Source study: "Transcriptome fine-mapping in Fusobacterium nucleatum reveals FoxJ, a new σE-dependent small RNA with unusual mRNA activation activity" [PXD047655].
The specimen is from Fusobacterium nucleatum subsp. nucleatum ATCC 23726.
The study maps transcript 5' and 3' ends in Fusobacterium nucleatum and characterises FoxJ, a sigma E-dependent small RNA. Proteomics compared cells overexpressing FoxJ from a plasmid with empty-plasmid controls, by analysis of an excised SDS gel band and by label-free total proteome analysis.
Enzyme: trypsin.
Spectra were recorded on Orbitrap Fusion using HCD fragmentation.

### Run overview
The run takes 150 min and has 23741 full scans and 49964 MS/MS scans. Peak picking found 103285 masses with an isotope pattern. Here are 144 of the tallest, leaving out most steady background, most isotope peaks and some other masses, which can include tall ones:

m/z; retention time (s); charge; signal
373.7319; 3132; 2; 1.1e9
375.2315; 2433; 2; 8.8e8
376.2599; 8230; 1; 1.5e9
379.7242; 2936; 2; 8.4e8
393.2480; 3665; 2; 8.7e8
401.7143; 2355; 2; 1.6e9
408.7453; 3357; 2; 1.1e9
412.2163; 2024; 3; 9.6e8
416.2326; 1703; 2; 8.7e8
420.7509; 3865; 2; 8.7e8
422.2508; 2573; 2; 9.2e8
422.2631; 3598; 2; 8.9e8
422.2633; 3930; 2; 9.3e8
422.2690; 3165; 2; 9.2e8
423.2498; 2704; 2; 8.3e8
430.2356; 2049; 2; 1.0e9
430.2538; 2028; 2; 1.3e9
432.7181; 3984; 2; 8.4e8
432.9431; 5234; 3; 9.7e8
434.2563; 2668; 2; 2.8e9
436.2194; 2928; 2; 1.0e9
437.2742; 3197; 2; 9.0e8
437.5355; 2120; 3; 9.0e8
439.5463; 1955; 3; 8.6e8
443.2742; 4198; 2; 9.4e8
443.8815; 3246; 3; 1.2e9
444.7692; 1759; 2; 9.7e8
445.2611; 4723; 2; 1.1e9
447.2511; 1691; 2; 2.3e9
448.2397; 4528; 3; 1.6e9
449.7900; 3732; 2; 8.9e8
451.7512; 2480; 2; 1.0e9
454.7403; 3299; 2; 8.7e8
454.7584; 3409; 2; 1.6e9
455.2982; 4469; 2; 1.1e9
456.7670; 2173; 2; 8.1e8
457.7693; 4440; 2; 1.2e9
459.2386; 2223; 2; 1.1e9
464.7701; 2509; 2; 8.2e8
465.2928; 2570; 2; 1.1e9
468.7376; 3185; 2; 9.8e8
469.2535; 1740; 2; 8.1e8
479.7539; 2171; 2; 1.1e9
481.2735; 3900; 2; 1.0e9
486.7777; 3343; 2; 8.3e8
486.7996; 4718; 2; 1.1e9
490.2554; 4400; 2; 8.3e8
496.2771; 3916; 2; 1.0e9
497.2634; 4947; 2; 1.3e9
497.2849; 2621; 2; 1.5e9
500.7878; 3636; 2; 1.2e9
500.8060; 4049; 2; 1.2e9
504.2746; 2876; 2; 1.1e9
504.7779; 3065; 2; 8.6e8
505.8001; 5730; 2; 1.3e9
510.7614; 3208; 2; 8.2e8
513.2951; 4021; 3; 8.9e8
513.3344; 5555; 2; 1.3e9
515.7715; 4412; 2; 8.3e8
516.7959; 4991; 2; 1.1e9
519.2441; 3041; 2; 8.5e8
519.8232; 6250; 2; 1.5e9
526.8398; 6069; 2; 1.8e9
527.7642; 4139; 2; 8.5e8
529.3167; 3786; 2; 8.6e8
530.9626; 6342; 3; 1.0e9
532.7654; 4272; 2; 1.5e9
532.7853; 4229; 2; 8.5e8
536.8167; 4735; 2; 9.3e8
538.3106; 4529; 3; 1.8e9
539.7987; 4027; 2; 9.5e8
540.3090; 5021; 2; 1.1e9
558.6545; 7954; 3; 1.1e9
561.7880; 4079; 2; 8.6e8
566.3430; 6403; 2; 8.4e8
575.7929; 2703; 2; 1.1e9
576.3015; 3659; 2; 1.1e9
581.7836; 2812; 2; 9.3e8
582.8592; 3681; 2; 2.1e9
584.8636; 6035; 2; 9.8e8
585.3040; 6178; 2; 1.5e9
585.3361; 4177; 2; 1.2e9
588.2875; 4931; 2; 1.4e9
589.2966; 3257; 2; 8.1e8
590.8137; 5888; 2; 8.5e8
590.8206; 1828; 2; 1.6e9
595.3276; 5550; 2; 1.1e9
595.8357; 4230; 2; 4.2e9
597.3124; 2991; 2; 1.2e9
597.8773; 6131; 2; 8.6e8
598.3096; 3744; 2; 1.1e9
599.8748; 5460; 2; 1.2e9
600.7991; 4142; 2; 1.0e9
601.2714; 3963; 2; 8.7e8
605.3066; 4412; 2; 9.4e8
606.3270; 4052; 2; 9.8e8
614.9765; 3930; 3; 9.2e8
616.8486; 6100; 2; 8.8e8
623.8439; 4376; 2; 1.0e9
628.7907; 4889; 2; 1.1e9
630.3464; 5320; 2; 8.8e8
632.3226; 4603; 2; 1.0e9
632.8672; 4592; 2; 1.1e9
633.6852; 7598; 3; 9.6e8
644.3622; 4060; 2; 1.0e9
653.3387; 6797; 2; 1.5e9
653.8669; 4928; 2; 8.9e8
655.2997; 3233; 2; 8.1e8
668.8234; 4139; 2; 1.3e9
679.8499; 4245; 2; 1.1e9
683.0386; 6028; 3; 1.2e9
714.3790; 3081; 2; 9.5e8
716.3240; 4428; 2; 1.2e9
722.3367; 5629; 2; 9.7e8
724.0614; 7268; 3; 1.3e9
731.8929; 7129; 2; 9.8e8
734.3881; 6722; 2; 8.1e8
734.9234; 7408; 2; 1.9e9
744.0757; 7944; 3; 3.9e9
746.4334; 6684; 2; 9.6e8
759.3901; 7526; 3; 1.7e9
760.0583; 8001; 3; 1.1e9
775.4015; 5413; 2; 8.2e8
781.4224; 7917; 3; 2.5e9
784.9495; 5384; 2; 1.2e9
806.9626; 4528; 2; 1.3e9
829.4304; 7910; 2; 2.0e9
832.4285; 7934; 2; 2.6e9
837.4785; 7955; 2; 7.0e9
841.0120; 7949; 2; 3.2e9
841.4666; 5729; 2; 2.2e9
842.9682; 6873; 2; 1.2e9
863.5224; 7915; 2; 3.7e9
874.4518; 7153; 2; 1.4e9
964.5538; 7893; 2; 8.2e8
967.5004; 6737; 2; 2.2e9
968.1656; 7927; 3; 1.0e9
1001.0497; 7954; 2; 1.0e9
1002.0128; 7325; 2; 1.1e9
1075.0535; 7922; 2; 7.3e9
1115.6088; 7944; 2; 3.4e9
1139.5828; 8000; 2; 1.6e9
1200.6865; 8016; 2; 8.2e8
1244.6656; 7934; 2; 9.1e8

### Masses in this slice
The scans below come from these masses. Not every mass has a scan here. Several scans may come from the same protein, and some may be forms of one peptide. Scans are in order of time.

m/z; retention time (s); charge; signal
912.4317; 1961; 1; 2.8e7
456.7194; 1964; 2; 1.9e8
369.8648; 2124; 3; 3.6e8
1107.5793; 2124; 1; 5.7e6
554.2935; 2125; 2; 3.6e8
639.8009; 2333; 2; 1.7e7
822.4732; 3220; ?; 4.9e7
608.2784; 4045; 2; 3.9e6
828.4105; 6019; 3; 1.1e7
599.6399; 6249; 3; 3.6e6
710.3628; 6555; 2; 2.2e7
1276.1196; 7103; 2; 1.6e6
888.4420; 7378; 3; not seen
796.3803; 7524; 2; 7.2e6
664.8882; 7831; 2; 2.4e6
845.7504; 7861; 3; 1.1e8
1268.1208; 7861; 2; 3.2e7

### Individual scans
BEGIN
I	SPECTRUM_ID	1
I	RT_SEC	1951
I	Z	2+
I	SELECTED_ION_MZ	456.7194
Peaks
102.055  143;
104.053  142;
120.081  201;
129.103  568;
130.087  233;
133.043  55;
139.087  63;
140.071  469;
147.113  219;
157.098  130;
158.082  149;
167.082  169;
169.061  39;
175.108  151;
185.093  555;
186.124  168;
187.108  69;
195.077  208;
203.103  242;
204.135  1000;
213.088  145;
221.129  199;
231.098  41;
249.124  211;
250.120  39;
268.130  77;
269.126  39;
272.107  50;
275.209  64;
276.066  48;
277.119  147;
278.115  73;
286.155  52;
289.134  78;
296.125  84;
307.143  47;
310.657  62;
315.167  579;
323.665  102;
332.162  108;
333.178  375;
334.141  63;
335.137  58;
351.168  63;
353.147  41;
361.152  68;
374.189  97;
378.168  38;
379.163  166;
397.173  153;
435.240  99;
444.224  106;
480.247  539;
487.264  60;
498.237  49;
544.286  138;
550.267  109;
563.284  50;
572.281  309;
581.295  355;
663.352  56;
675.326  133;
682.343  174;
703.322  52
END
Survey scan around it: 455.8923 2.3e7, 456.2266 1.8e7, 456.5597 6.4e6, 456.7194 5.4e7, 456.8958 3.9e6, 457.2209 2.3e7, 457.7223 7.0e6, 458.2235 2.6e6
Peptide matches: {"ETTTFEGK": "99%"}
Matched peaks: 147.11 y1+, 204.14 y2+, 333.18 y3+, 480.25 y4+, 581.30 y5+, 682.34 y6+, 231.10 b2+, 129.10 y1-H2O+, 130.09 y1-NH3+, 186.12 y2-H2O+, 187.11 y2-NH3+, 315.17 y3-H2O+, 563.28 y5-H2O+, 213.09 b2-H2O+, 102.06 a1+, 203.10 a2+, 221.13 TF-CO internal, 249.12 TF internal, 277.12 FE internal, 334.14 FEG internal, 378.17 TFE internal, 120.08 imm(F)
Further peaks fit a co-eluting peptide: ERTGAGMLDC[Carbamidomethyl]KK (3+, m/z 455.89): 275.21 y2+, 435.24 y3+, 444.22 b4+, 550.27 y4+, 572.28 b6+, 663.35 y5+, 703.32 b7+

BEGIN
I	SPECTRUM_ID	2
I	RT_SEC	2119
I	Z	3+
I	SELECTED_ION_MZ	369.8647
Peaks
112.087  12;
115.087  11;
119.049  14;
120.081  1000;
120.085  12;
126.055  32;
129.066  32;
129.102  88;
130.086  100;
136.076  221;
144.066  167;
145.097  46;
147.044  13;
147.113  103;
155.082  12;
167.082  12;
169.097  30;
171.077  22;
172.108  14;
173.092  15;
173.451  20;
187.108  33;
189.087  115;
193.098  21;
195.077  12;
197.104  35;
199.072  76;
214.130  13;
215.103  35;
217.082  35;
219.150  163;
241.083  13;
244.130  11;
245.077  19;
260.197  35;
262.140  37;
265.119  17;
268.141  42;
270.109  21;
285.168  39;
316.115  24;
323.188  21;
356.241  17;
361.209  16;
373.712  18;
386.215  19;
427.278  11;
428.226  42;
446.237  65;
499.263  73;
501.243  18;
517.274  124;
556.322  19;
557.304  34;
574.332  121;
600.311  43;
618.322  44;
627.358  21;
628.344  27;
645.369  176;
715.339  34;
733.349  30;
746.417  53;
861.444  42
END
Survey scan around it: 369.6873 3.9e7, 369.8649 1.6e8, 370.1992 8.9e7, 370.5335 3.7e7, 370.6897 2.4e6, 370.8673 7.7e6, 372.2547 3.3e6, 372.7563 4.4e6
Peptide matches: {"FVDTAGRVDK": "99%"}
Matched peaks: 147.11 y1+, 262.14 y2+, 361.21 y3+, 574.33 y5+, 645.37 y6+, 323.19 y6++, 746.42 y7+, 373.71 y7++, 861.44 y8+, 129.10 y1-H2O+, 130.09 y1-NH3+, 244.13 y2-H2O+, 556.32 y5-H2O+, 557.30 y5-NH3+, 627.36 y6-H2O+, 628.34 y6-NH3+, 219.15 a2+, 129.07 AG internal, 145.10 TA-CO internal, 155.08 TA-H2O internal, 173.09 TA internal, 187.11 VD-CO internal, 189.09 DT-CO internal, 199.07 DT-H2O internal, 214.13 GR internal, 215.10 VD internal, 217.08 DT internal, 285.17 AGR internal, 386.22 TAGR internal, 428.23 GRVD internal, 112.09 imm(R-NH3), 120.08 imm(F)

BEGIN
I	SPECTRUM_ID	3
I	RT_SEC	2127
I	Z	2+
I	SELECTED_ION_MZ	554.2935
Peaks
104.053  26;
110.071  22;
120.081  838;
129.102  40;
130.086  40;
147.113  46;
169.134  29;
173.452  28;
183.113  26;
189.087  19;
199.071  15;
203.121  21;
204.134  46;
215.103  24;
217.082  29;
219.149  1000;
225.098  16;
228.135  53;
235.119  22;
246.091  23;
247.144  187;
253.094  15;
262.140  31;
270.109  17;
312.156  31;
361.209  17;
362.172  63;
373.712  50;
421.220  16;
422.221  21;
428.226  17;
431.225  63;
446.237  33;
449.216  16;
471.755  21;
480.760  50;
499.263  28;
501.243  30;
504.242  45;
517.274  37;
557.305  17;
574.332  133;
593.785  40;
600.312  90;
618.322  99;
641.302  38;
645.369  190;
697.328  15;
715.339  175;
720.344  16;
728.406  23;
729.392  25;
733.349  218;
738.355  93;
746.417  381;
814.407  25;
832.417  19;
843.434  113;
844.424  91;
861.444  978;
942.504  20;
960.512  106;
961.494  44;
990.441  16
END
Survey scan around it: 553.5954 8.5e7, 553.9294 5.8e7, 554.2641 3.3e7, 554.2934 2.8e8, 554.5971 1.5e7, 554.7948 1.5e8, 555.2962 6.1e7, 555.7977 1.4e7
The same neutral mass as scan 2, at another charge and at about the same time. Shared peaks include scan 2's y1+, y2+, y3+, y5+, y6+, y7+, y7++ and y8+.
Peptide matches: {"FVDTAGRVDK": "99%"}
Matched peaks: 147.11 y1+, 262.14 y2+, 361.21 y3+, 574.33 y5+, 645.37 y6+, 746.42 y7+, 373.71 y7++, 861.44 y8+, 431.23 y8++, 960.51 y9+, 480.76 y9++, 247.14 b2+, 362.17 b3+, 129.10 y1-H2O+, 130.09 y1-NH3+, 557.31 y5-NH3+, 728.41 y7-H2O+, 729.39 y7-NH3+, 843.43 y8-H2O+, 844.42 y8-NH3+, 422.22 y8-H2O++, 942.50 y9-H2O+, 471.76 y9-H2O++, 219.15 a2+, 189.09 DT-CO internal, 199.07 DT-H2O internal, 215.10 VD internal, 217.08 DT internal, 428.23 GRVD internal, 120.08 imm(F)
Further peaks fit a co-eluting peptide: GAVMNPVDHPHGGGEGK (3+, m/z 553.59): 204.13 y2+, 228.14 b3+, 504.24 y6+, 641.30 y7+, 738.36 y8+, 990.44 y10+

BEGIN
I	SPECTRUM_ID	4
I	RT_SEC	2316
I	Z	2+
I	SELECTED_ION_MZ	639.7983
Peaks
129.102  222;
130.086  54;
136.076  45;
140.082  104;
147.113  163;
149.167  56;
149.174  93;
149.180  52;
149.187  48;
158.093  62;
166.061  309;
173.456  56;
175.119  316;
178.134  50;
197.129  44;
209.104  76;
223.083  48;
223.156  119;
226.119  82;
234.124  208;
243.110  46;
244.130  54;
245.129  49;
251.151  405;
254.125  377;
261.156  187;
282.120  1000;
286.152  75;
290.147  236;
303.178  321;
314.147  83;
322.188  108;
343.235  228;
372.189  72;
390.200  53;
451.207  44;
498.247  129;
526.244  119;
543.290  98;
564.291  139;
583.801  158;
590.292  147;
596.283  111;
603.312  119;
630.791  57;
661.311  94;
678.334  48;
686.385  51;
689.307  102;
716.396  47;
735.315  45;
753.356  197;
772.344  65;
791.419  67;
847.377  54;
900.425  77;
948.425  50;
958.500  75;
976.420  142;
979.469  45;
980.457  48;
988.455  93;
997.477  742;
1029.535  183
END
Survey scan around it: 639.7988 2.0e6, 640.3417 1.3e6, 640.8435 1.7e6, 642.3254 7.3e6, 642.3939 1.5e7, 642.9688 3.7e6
Peptide matches: {"SH[Carbamidomethyl]PFYTGEQR": "75%"}
Matched peaks: 175.12 y1+, 303.18 y2+, 590.29 y5+, 753.36 y6+, 900.43 y7+, 997.48 y8+, 596.28 y9++, 282.12 b2+, 526.24 b4+, 689.31 b5+, 847.38 b7+, 976.42 b8+, 158.09 y1-NH3+, 286.15 y2-NH3+, 979.47 y8-H2O+, 980.46 y8-NH3+, 772.34 b6-H2O+, 254.13 a2+, 498.25 a4+, 661.31 a5+, 948.43 a8+, 630.79 prec-H2O++, 245.13 PF internal, 136.08 imm(Y)

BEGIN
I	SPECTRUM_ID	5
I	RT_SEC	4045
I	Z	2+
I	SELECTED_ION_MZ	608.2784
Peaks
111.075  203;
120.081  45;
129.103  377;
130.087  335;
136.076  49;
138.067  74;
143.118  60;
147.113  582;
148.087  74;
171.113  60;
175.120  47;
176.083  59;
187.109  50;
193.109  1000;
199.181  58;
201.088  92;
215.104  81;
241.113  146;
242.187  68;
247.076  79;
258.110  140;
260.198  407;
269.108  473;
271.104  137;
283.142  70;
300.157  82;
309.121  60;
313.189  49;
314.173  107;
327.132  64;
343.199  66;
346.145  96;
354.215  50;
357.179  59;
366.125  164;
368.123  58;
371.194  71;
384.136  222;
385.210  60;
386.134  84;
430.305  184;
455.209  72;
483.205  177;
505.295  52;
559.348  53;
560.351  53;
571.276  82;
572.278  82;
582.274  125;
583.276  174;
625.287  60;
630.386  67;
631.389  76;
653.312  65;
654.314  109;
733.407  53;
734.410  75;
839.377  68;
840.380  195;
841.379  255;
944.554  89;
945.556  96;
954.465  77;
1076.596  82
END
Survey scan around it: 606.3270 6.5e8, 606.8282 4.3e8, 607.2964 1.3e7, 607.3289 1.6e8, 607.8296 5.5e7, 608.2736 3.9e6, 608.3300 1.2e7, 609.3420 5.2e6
Peptide matches: {"ESQFVSFDEK": "35%"}
Matched peaks: 147.11 y1+, 625.29 y5+, 129.10 y1-H2O+, 130.09 y1-NH3+, 327.13 b3-H2O+, 120.08 imm(F)

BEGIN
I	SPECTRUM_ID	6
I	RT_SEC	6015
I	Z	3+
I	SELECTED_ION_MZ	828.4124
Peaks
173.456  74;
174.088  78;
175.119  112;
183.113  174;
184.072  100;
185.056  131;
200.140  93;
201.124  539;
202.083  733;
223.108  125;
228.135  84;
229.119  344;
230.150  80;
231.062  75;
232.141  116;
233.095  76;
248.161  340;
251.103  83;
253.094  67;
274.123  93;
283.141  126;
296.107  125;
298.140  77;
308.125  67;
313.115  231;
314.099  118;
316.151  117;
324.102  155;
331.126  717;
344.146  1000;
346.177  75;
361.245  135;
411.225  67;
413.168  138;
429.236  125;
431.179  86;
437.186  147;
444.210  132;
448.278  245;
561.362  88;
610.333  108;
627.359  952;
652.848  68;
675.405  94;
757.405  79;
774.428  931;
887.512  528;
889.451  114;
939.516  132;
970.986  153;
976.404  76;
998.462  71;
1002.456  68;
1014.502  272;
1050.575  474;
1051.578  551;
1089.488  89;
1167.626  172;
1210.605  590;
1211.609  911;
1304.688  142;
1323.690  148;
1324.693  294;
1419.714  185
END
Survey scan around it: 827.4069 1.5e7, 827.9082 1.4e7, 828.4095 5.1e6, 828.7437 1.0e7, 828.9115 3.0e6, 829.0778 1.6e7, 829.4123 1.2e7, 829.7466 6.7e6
Peptide matches: no peptide assigned
Part of the spectrum fits: NSEIC[Carbamidomethyl]YIFPANIGR (2+, m/z 827.41): 175.12 y1+, 202.08 b2+, 232.14 y2+, 331.13 b3+, 444.21 b4+, 627.36 y6+, 774.43 y7+, 887.51 y8+, 1050.58 y9+, 1210.61 y10+, 1323.69 y11+

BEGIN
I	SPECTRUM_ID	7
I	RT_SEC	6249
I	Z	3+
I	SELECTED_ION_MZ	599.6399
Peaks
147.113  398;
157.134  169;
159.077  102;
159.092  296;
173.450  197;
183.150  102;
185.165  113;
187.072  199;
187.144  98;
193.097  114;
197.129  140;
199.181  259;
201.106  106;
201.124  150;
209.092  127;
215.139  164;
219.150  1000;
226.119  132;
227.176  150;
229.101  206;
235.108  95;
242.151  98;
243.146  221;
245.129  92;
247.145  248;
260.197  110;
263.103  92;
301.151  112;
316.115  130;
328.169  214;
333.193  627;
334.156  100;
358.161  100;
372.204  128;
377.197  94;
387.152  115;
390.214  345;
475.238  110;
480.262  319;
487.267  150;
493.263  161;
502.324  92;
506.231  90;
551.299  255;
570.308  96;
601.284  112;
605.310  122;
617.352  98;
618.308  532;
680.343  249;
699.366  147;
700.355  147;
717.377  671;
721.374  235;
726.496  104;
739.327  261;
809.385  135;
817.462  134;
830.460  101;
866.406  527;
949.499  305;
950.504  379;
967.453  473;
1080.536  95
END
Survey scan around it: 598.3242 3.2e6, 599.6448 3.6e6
Peptide matches: {"NKFPMVLTGEEAFWK": "99%"}
Matched peaks: 147.11 y1+, 333.19 y2+, 480.26 y3+, 551.30 y4+, 680.34 y5+, 809.39 y6+, 866.41 y7+, 967.45 y8+, 1080.54 y9+, 243.15 b2+, 390.21 b3+, 487.27 b4+, 618.31 b5+, 717.38 b6+, 830.46 b7+, 226.12 b2-NH3+, 372.20 b3-H2O+, 601.28 b5-NH3+, 699.37 b6-H2O+, 700.36 b6-NH3+, 159.08 TG internal, 187.07 GE internal, 187.14 LT-CO internal, 197.13 LT-H2O internal, 201.11 PM-CO internal, 215.14 LT internal, 229.10 PM internal, 245.13 FP internal, 316.12 GEE internal, 328.17 PMV internal, 334.16 FW internal, 387.15 GEEA internal, 475.24 FPMV internal, 159.09 imm(W)

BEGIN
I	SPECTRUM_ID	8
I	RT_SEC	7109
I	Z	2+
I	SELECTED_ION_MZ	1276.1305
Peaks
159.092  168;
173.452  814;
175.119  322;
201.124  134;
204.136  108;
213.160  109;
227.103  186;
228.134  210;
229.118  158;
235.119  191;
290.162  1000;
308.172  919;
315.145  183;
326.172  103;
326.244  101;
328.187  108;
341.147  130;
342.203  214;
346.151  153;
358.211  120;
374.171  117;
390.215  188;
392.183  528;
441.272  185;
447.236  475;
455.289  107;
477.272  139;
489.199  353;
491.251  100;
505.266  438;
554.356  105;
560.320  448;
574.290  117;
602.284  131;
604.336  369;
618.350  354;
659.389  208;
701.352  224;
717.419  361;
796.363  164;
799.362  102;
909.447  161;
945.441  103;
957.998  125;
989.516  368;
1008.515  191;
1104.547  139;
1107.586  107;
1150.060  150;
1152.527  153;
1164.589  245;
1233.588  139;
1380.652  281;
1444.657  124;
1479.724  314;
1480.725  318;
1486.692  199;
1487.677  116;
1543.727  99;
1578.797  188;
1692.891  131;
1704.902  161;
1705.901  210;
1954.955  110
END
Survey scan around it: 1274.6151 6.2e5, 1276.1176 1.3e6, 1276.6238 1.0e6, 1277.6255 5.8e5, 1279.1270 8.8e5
Peptide matches: {"GIHPEFDLVVFEDM[Oxidation]AGNQFLTR": "75%"}
Matched peaks: 175.12 y1+, 1444.66 y12+, 1543.73 y13+, 308.17 b3+, 796.36 b7+, 909.45 b8+, 1008.52 b9+, 1107.59 b10+, 989.52 y9-CH4SO+, 1104.55 y10-CH4SO+, 1233.59 y11-CH4SO+, 1380.65 y12-CH4SO+, 1479.72 y13-CH4SO+, 1578.80 y14-CH4SO+, 290.16 b3-H2O+, 1480.73 b13-H2O+, 328.19 DLV internal, 374.17 PEF internal, 489.20 PEFD internal, 602.28 PEFDL internal, 701.35 PEFDLV internal

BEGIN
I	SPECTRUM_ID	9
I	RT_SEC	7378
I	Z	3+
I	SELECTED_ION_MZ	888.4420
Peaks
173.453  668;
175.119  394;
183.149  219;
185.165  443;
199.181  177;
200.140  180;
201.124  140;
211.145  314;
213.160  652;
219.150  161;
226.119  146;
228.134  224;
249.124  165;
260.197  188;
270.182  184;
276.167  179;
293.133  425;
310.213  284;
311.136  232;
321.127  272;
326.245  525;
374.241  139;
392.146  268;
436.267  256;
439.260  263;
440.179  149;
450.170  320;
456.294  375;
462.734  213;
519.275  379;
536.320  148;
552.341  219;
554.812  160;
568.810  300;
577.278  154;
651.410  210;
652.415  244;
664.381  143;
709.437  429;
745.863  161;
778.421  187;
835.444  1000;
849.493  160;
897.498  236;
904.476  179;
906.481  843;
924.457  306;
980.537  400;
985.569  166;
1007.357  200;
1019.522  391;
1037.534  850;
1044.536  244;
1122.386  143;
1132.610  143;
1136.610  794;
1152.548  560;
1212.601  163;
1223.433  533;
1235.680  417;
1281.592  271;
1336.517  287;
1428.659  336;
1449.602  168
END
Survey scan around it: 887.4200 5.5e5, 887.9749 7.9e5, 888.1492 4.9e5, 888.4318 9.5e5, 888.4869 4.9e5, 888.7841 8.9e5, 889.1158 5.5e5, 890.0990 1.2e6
Peptide matches: {"KGIHPEFDLVVFEDMAGNQFLTR": "90%"}
Matched peaks: 175.12 y1+, 276.17 y2+, 536.32 y4+, 664.38 y5+, 778.42 y6+, 835.44 y7+, 906.48 y8+, 1152.55 y10+, 1281.59 y11+, 1428.66 y12+, 436.27 b4+, 924.46 b8+, 462.73 b8++, 1037.53 b9+, 519.28 b9++, 1136.61 b10+, 568.81 b10++, 1235.68 b11+, 392.15 EFD internal
Further peaks fit a co-eluting peptide: VLLLITDMC[Carbamidomethyl]SMYC[Carbamidomethyl]R (2+, m/z 887.92): 213.16 b2+, 326.25 b3+, 1007.36 y7+, 1122.39 y8+, 1223.43 y9+, 1336.52 y10+, 1449.60 y11+

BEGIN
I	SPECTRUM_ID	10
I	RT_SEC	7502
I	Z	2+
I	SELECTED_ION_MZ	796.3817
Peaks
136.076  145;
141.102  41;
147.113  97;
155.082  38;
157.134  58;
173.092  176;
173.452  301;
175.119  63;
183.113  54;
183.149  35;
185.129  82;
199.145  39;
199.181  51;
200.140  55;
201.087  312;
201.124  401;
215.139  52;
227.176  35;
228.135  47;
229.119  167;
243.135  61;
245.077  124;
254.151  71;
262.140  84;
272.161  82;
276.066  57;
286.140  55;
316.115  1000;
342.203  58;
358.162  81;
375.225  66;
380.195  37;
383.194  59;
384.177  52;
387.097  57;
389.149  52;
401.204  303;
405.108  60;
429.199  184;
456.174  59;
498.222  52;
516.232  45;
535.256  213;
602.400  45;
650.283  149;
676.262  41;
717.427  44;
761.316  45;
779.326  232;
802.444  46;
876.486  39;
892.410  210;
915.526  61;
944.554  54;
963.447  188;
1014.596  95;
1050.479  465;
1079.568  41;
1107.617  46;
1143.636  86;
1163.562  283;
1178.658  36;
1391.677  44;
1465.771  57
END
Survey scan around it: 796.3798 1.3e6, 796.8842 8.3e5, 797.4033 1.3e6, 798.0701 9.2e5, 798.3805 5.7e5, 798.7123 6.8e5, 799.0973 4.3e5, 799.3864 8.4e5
Peptide matches: {"AEDILSAIEDC[Carbamidomethyl]LDK": "99%"}
Matched peaks: 147.11 y1+, 262.14 y2+, 375.23 y3+, 535.26 y4+, 650.28 y5+, 779.33 y6+, 892.41 y7+, 963.45 y8+, 1050.48 y9+, 1163.56 y10+, 1391.68 y12+, 201.09 b2+, 316.12 b3+, 429.20 b4+, 761.32 y6-H2O+, 173.09 a2+, 401.20 a4+, 157.13 AI-CO internal, 183.11 LS-H2O internal, 185.13 AI internal, 199.18 IL-CO internal, 201.12 LS internal, 215.14 IE-CO internal, 227.18 IL internal, 229.12 DI internal, 243.14 IE internal, 245.08 ED internal, 254.15 LSA-H2O internal, 272.16 LSA internal, 276.07 DC[Carbamidomethyl] internal, 342.20 DIL internal, 358.16 EDI internal, 387.10 EDC[Carbamidomethyl]-H2O internal, 389.15 DC[Carbamidomethyl]L internal, 405.11 EDC[Carbamidomethyl] internal

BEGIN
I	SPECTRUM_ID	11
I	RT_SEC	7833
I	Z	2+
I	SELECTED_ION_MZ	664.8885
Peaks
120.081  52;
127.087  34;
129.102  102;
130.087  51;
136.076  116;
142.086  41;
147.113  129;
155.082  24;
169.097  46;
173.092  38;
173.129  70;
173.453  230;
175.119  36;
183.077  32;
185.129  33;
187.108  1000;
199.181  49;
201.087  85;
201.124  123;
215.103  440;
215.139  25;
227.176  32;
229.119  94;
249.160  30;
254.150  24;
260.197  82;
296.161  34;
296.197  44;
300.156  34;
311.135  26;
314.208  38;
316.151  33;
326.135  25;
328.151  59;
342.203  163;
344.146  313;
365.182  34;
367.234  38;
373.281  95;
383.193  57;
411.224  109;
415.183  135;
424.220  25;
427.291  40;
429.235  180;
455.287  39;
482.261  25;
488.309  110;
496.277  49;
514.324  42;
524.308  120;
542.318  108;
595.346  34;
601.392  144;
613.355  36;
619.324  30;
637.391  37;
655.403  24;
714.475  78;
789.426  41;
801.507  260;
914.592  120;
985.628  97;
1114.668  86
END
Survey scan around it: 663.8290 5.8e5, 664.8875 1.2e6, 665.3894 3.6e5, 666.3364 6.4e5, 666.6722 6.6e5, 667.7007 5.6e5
Peptide matches: {"DVEALSIIDLIK": "99%"}
Matched peaks: 147.11 y1+, 260.20 y2+, 373.28 y3+, 488.31 y4+, 601.39 y5+, 714.48 y6+, 801.51 y7+, 914.59 y8+, 985.63 y9+, 1114.67 y10+, 215.10 b2+, 344.15 b3+, 415.18 b4+, 129.10 y1-H2O+, 130.09 y1-NH3+, 326.14 b3-H2O+, 187.11 a2+, 316.15 a3+, 173.09 EA-CO internal, 173.13 LS-CO internal, 183.08 EA-H2O internal, 185.13 AL internal, 199.18 II-CO internal, 201.09 EA internal, 201.12 LS internal, 227.18 II internal, 229.12 VE internal, 296.20 LSI-H2O internal, 300.16 VEA internal, 314.21 LSI internal, 342.20 IID internal, 427.29 LSII internal, 429.24 SIID internal, 455.29 IIDL internal

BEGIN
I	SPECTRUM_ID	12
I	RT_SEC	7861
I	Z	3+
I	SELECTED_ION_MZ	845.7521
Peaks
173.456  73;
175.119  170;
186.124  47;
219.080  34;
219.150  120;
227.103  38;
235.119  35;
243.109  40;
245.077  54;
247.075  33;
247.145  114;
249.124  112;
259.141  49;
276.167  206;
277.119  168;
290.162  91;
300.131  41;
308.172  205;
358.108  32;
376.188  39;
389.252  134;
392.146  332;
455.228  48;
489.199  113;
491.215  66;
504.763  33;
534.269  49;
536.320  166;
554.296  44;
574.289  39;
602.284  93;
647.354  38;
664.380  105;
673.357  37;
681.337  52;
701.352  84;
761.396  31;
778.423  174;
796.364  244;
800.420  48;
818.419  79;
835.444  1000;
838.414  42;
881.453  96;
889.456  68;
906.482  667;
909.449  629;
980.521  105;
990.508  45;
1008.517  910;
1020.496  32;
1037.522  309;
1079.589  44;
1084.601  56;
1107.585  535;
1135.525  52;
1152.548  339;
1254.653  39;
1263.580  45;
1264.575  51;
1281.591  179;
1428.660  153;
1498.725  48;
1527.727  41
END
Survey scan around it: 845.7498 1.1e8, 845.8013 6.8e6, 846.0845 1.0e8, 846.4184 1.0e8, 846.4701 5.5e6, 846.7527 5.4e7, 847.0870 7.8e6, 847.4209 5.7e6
Against scan 9, this peptide measures about 128.07 Da lighter. Recurring here: scan 9's y4+, y5+, y6+, y7+, y8+, y10+, y11+ and y12+. Shifted by that mass, divided by the ion's charge: that scan's b9+ to 909.45 (b8+ here), b10+ to 1008.52 (b9+ here), b10++ to 504.76 (b9++ here).
Peptide matches: {"GIHPEFDLVVFEDMAGNQFLTR": "99%"}
Matched peaks: 175.12 y1+, 276.17 y2+, 389.25 y3+, 536.32 y4+, 664.38 y5+, 778.42 y6+, 835.44 y7+, 906.48 y8+, 1037.52 y9+, 1152.55 y10+, 1281.59 y11+, 1428.66 y12+, 1527.73 y13+, 308.17 b3+, 534.27 b5+, 681.34 b6+, 796.36 b7+, 909.45 b8+, 455.23 b8++, 1008.52 b9+, 504.76 b9++, 1107.59 b10+, 554.30 b10++, 1254.65 b11+, 1498.73 b13+, 259.14 y2-NH3+, 186.12 y3-H2O++, 647.35 y5-NH3+, 761.40 y6-NH3+, 818.42 y7-NH3+, 889.46 y8-NH3+, 1020.50 y9-NH3+, 1135.53 y10-NH3+, 1263.58 y11-H2O+, 1264.58 y11-NH3+, 290.16 b3-H2O+, 990.51 b9-H2O+, 881.45 a8+, 980.52 a9+, 1079.59 a10+, 219.08 DM-CO internal, 219.15 VF-CO internal, 227.10 PE internal, 235.12 HP internal, 243.11 NQ internal, 245.08 ED internal, 247.08 DM internal, 247.15 VF internal, 249.12 EF-CO internal, 277.12 EF internal, 300.13 GNQ internal, 376.19 FDL internal, 392.15 EFD internal, 489.20 PEFD internal, 491.22 VFED internal, 602.28 PEFDL internal, 701.35 PEFDLV internal

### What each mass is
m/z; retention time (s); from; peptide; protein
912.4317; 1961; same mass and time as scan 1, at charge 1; ETTTFEGK; rpmE
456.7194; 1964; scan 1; ETTTFEGK; rpmE
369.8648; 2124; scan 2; FVDTAGRVDK; rpmE
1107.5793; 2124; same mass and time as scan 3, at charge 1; FVDTAGRVDK; rpmE
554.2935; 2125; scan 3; FVDTAGRVDK; rpmE
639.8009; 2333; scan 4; SH[Carbamidomethyl]PFYTGEQR (uncertain); rpmE, if the peptide is right
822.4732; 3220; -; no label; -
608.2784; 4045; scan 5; ESQFVSFDEK (only a guess); Permease, YjgP/YjgQ family (D5RAD1), if the peptide is right
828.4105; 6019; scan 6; no label; -
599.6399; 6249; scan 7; NKFPMVLTGEEAFWK; Permease, YjgP/YjgQ family (D5RAD1)
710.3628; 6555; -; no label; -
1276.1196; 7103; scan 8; GIHPEFDLVVFEDM[Oxidation]AGNQFLTR (uncertain); rpmE, if the peptide is right
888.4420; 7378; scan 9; KGIHPEFDLVVFEDMAGNQFLTR; rpmE
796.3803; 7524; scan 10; AEDILSAIEDC[Carbamidomethyl]LDK; CbiG (D5R9Z4)
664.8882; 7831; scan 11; DVEALSIIDLIK; Permease, YjgP/YjgQ family (D5RAD1)
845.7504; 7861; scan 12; GIHPEFDLVVFEDMAGNQFLTR; rpmE
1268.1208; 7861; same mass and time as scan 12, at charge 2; GIHPEFDLVVFEDMAGNQFLTR; rpmE

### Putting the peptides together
- Scans 1, 2, 3, 9 and 12: 4 peptides of Large ribosomal subunit protein bL31 (rpmE, Q8RG36). These scans cover residues 3-25, 32-39 and 62-71 of its 81 residues. Scans 4 and 8 may belong here too.
- Scans 7 and 11: 2 peptides of Permease, YjgP/YjgQ family (HMPREF0397_0166, D5RAD1). These scans cover residues 183-197 and 243-254 of its 359 residues. Scan 5 may belong here too.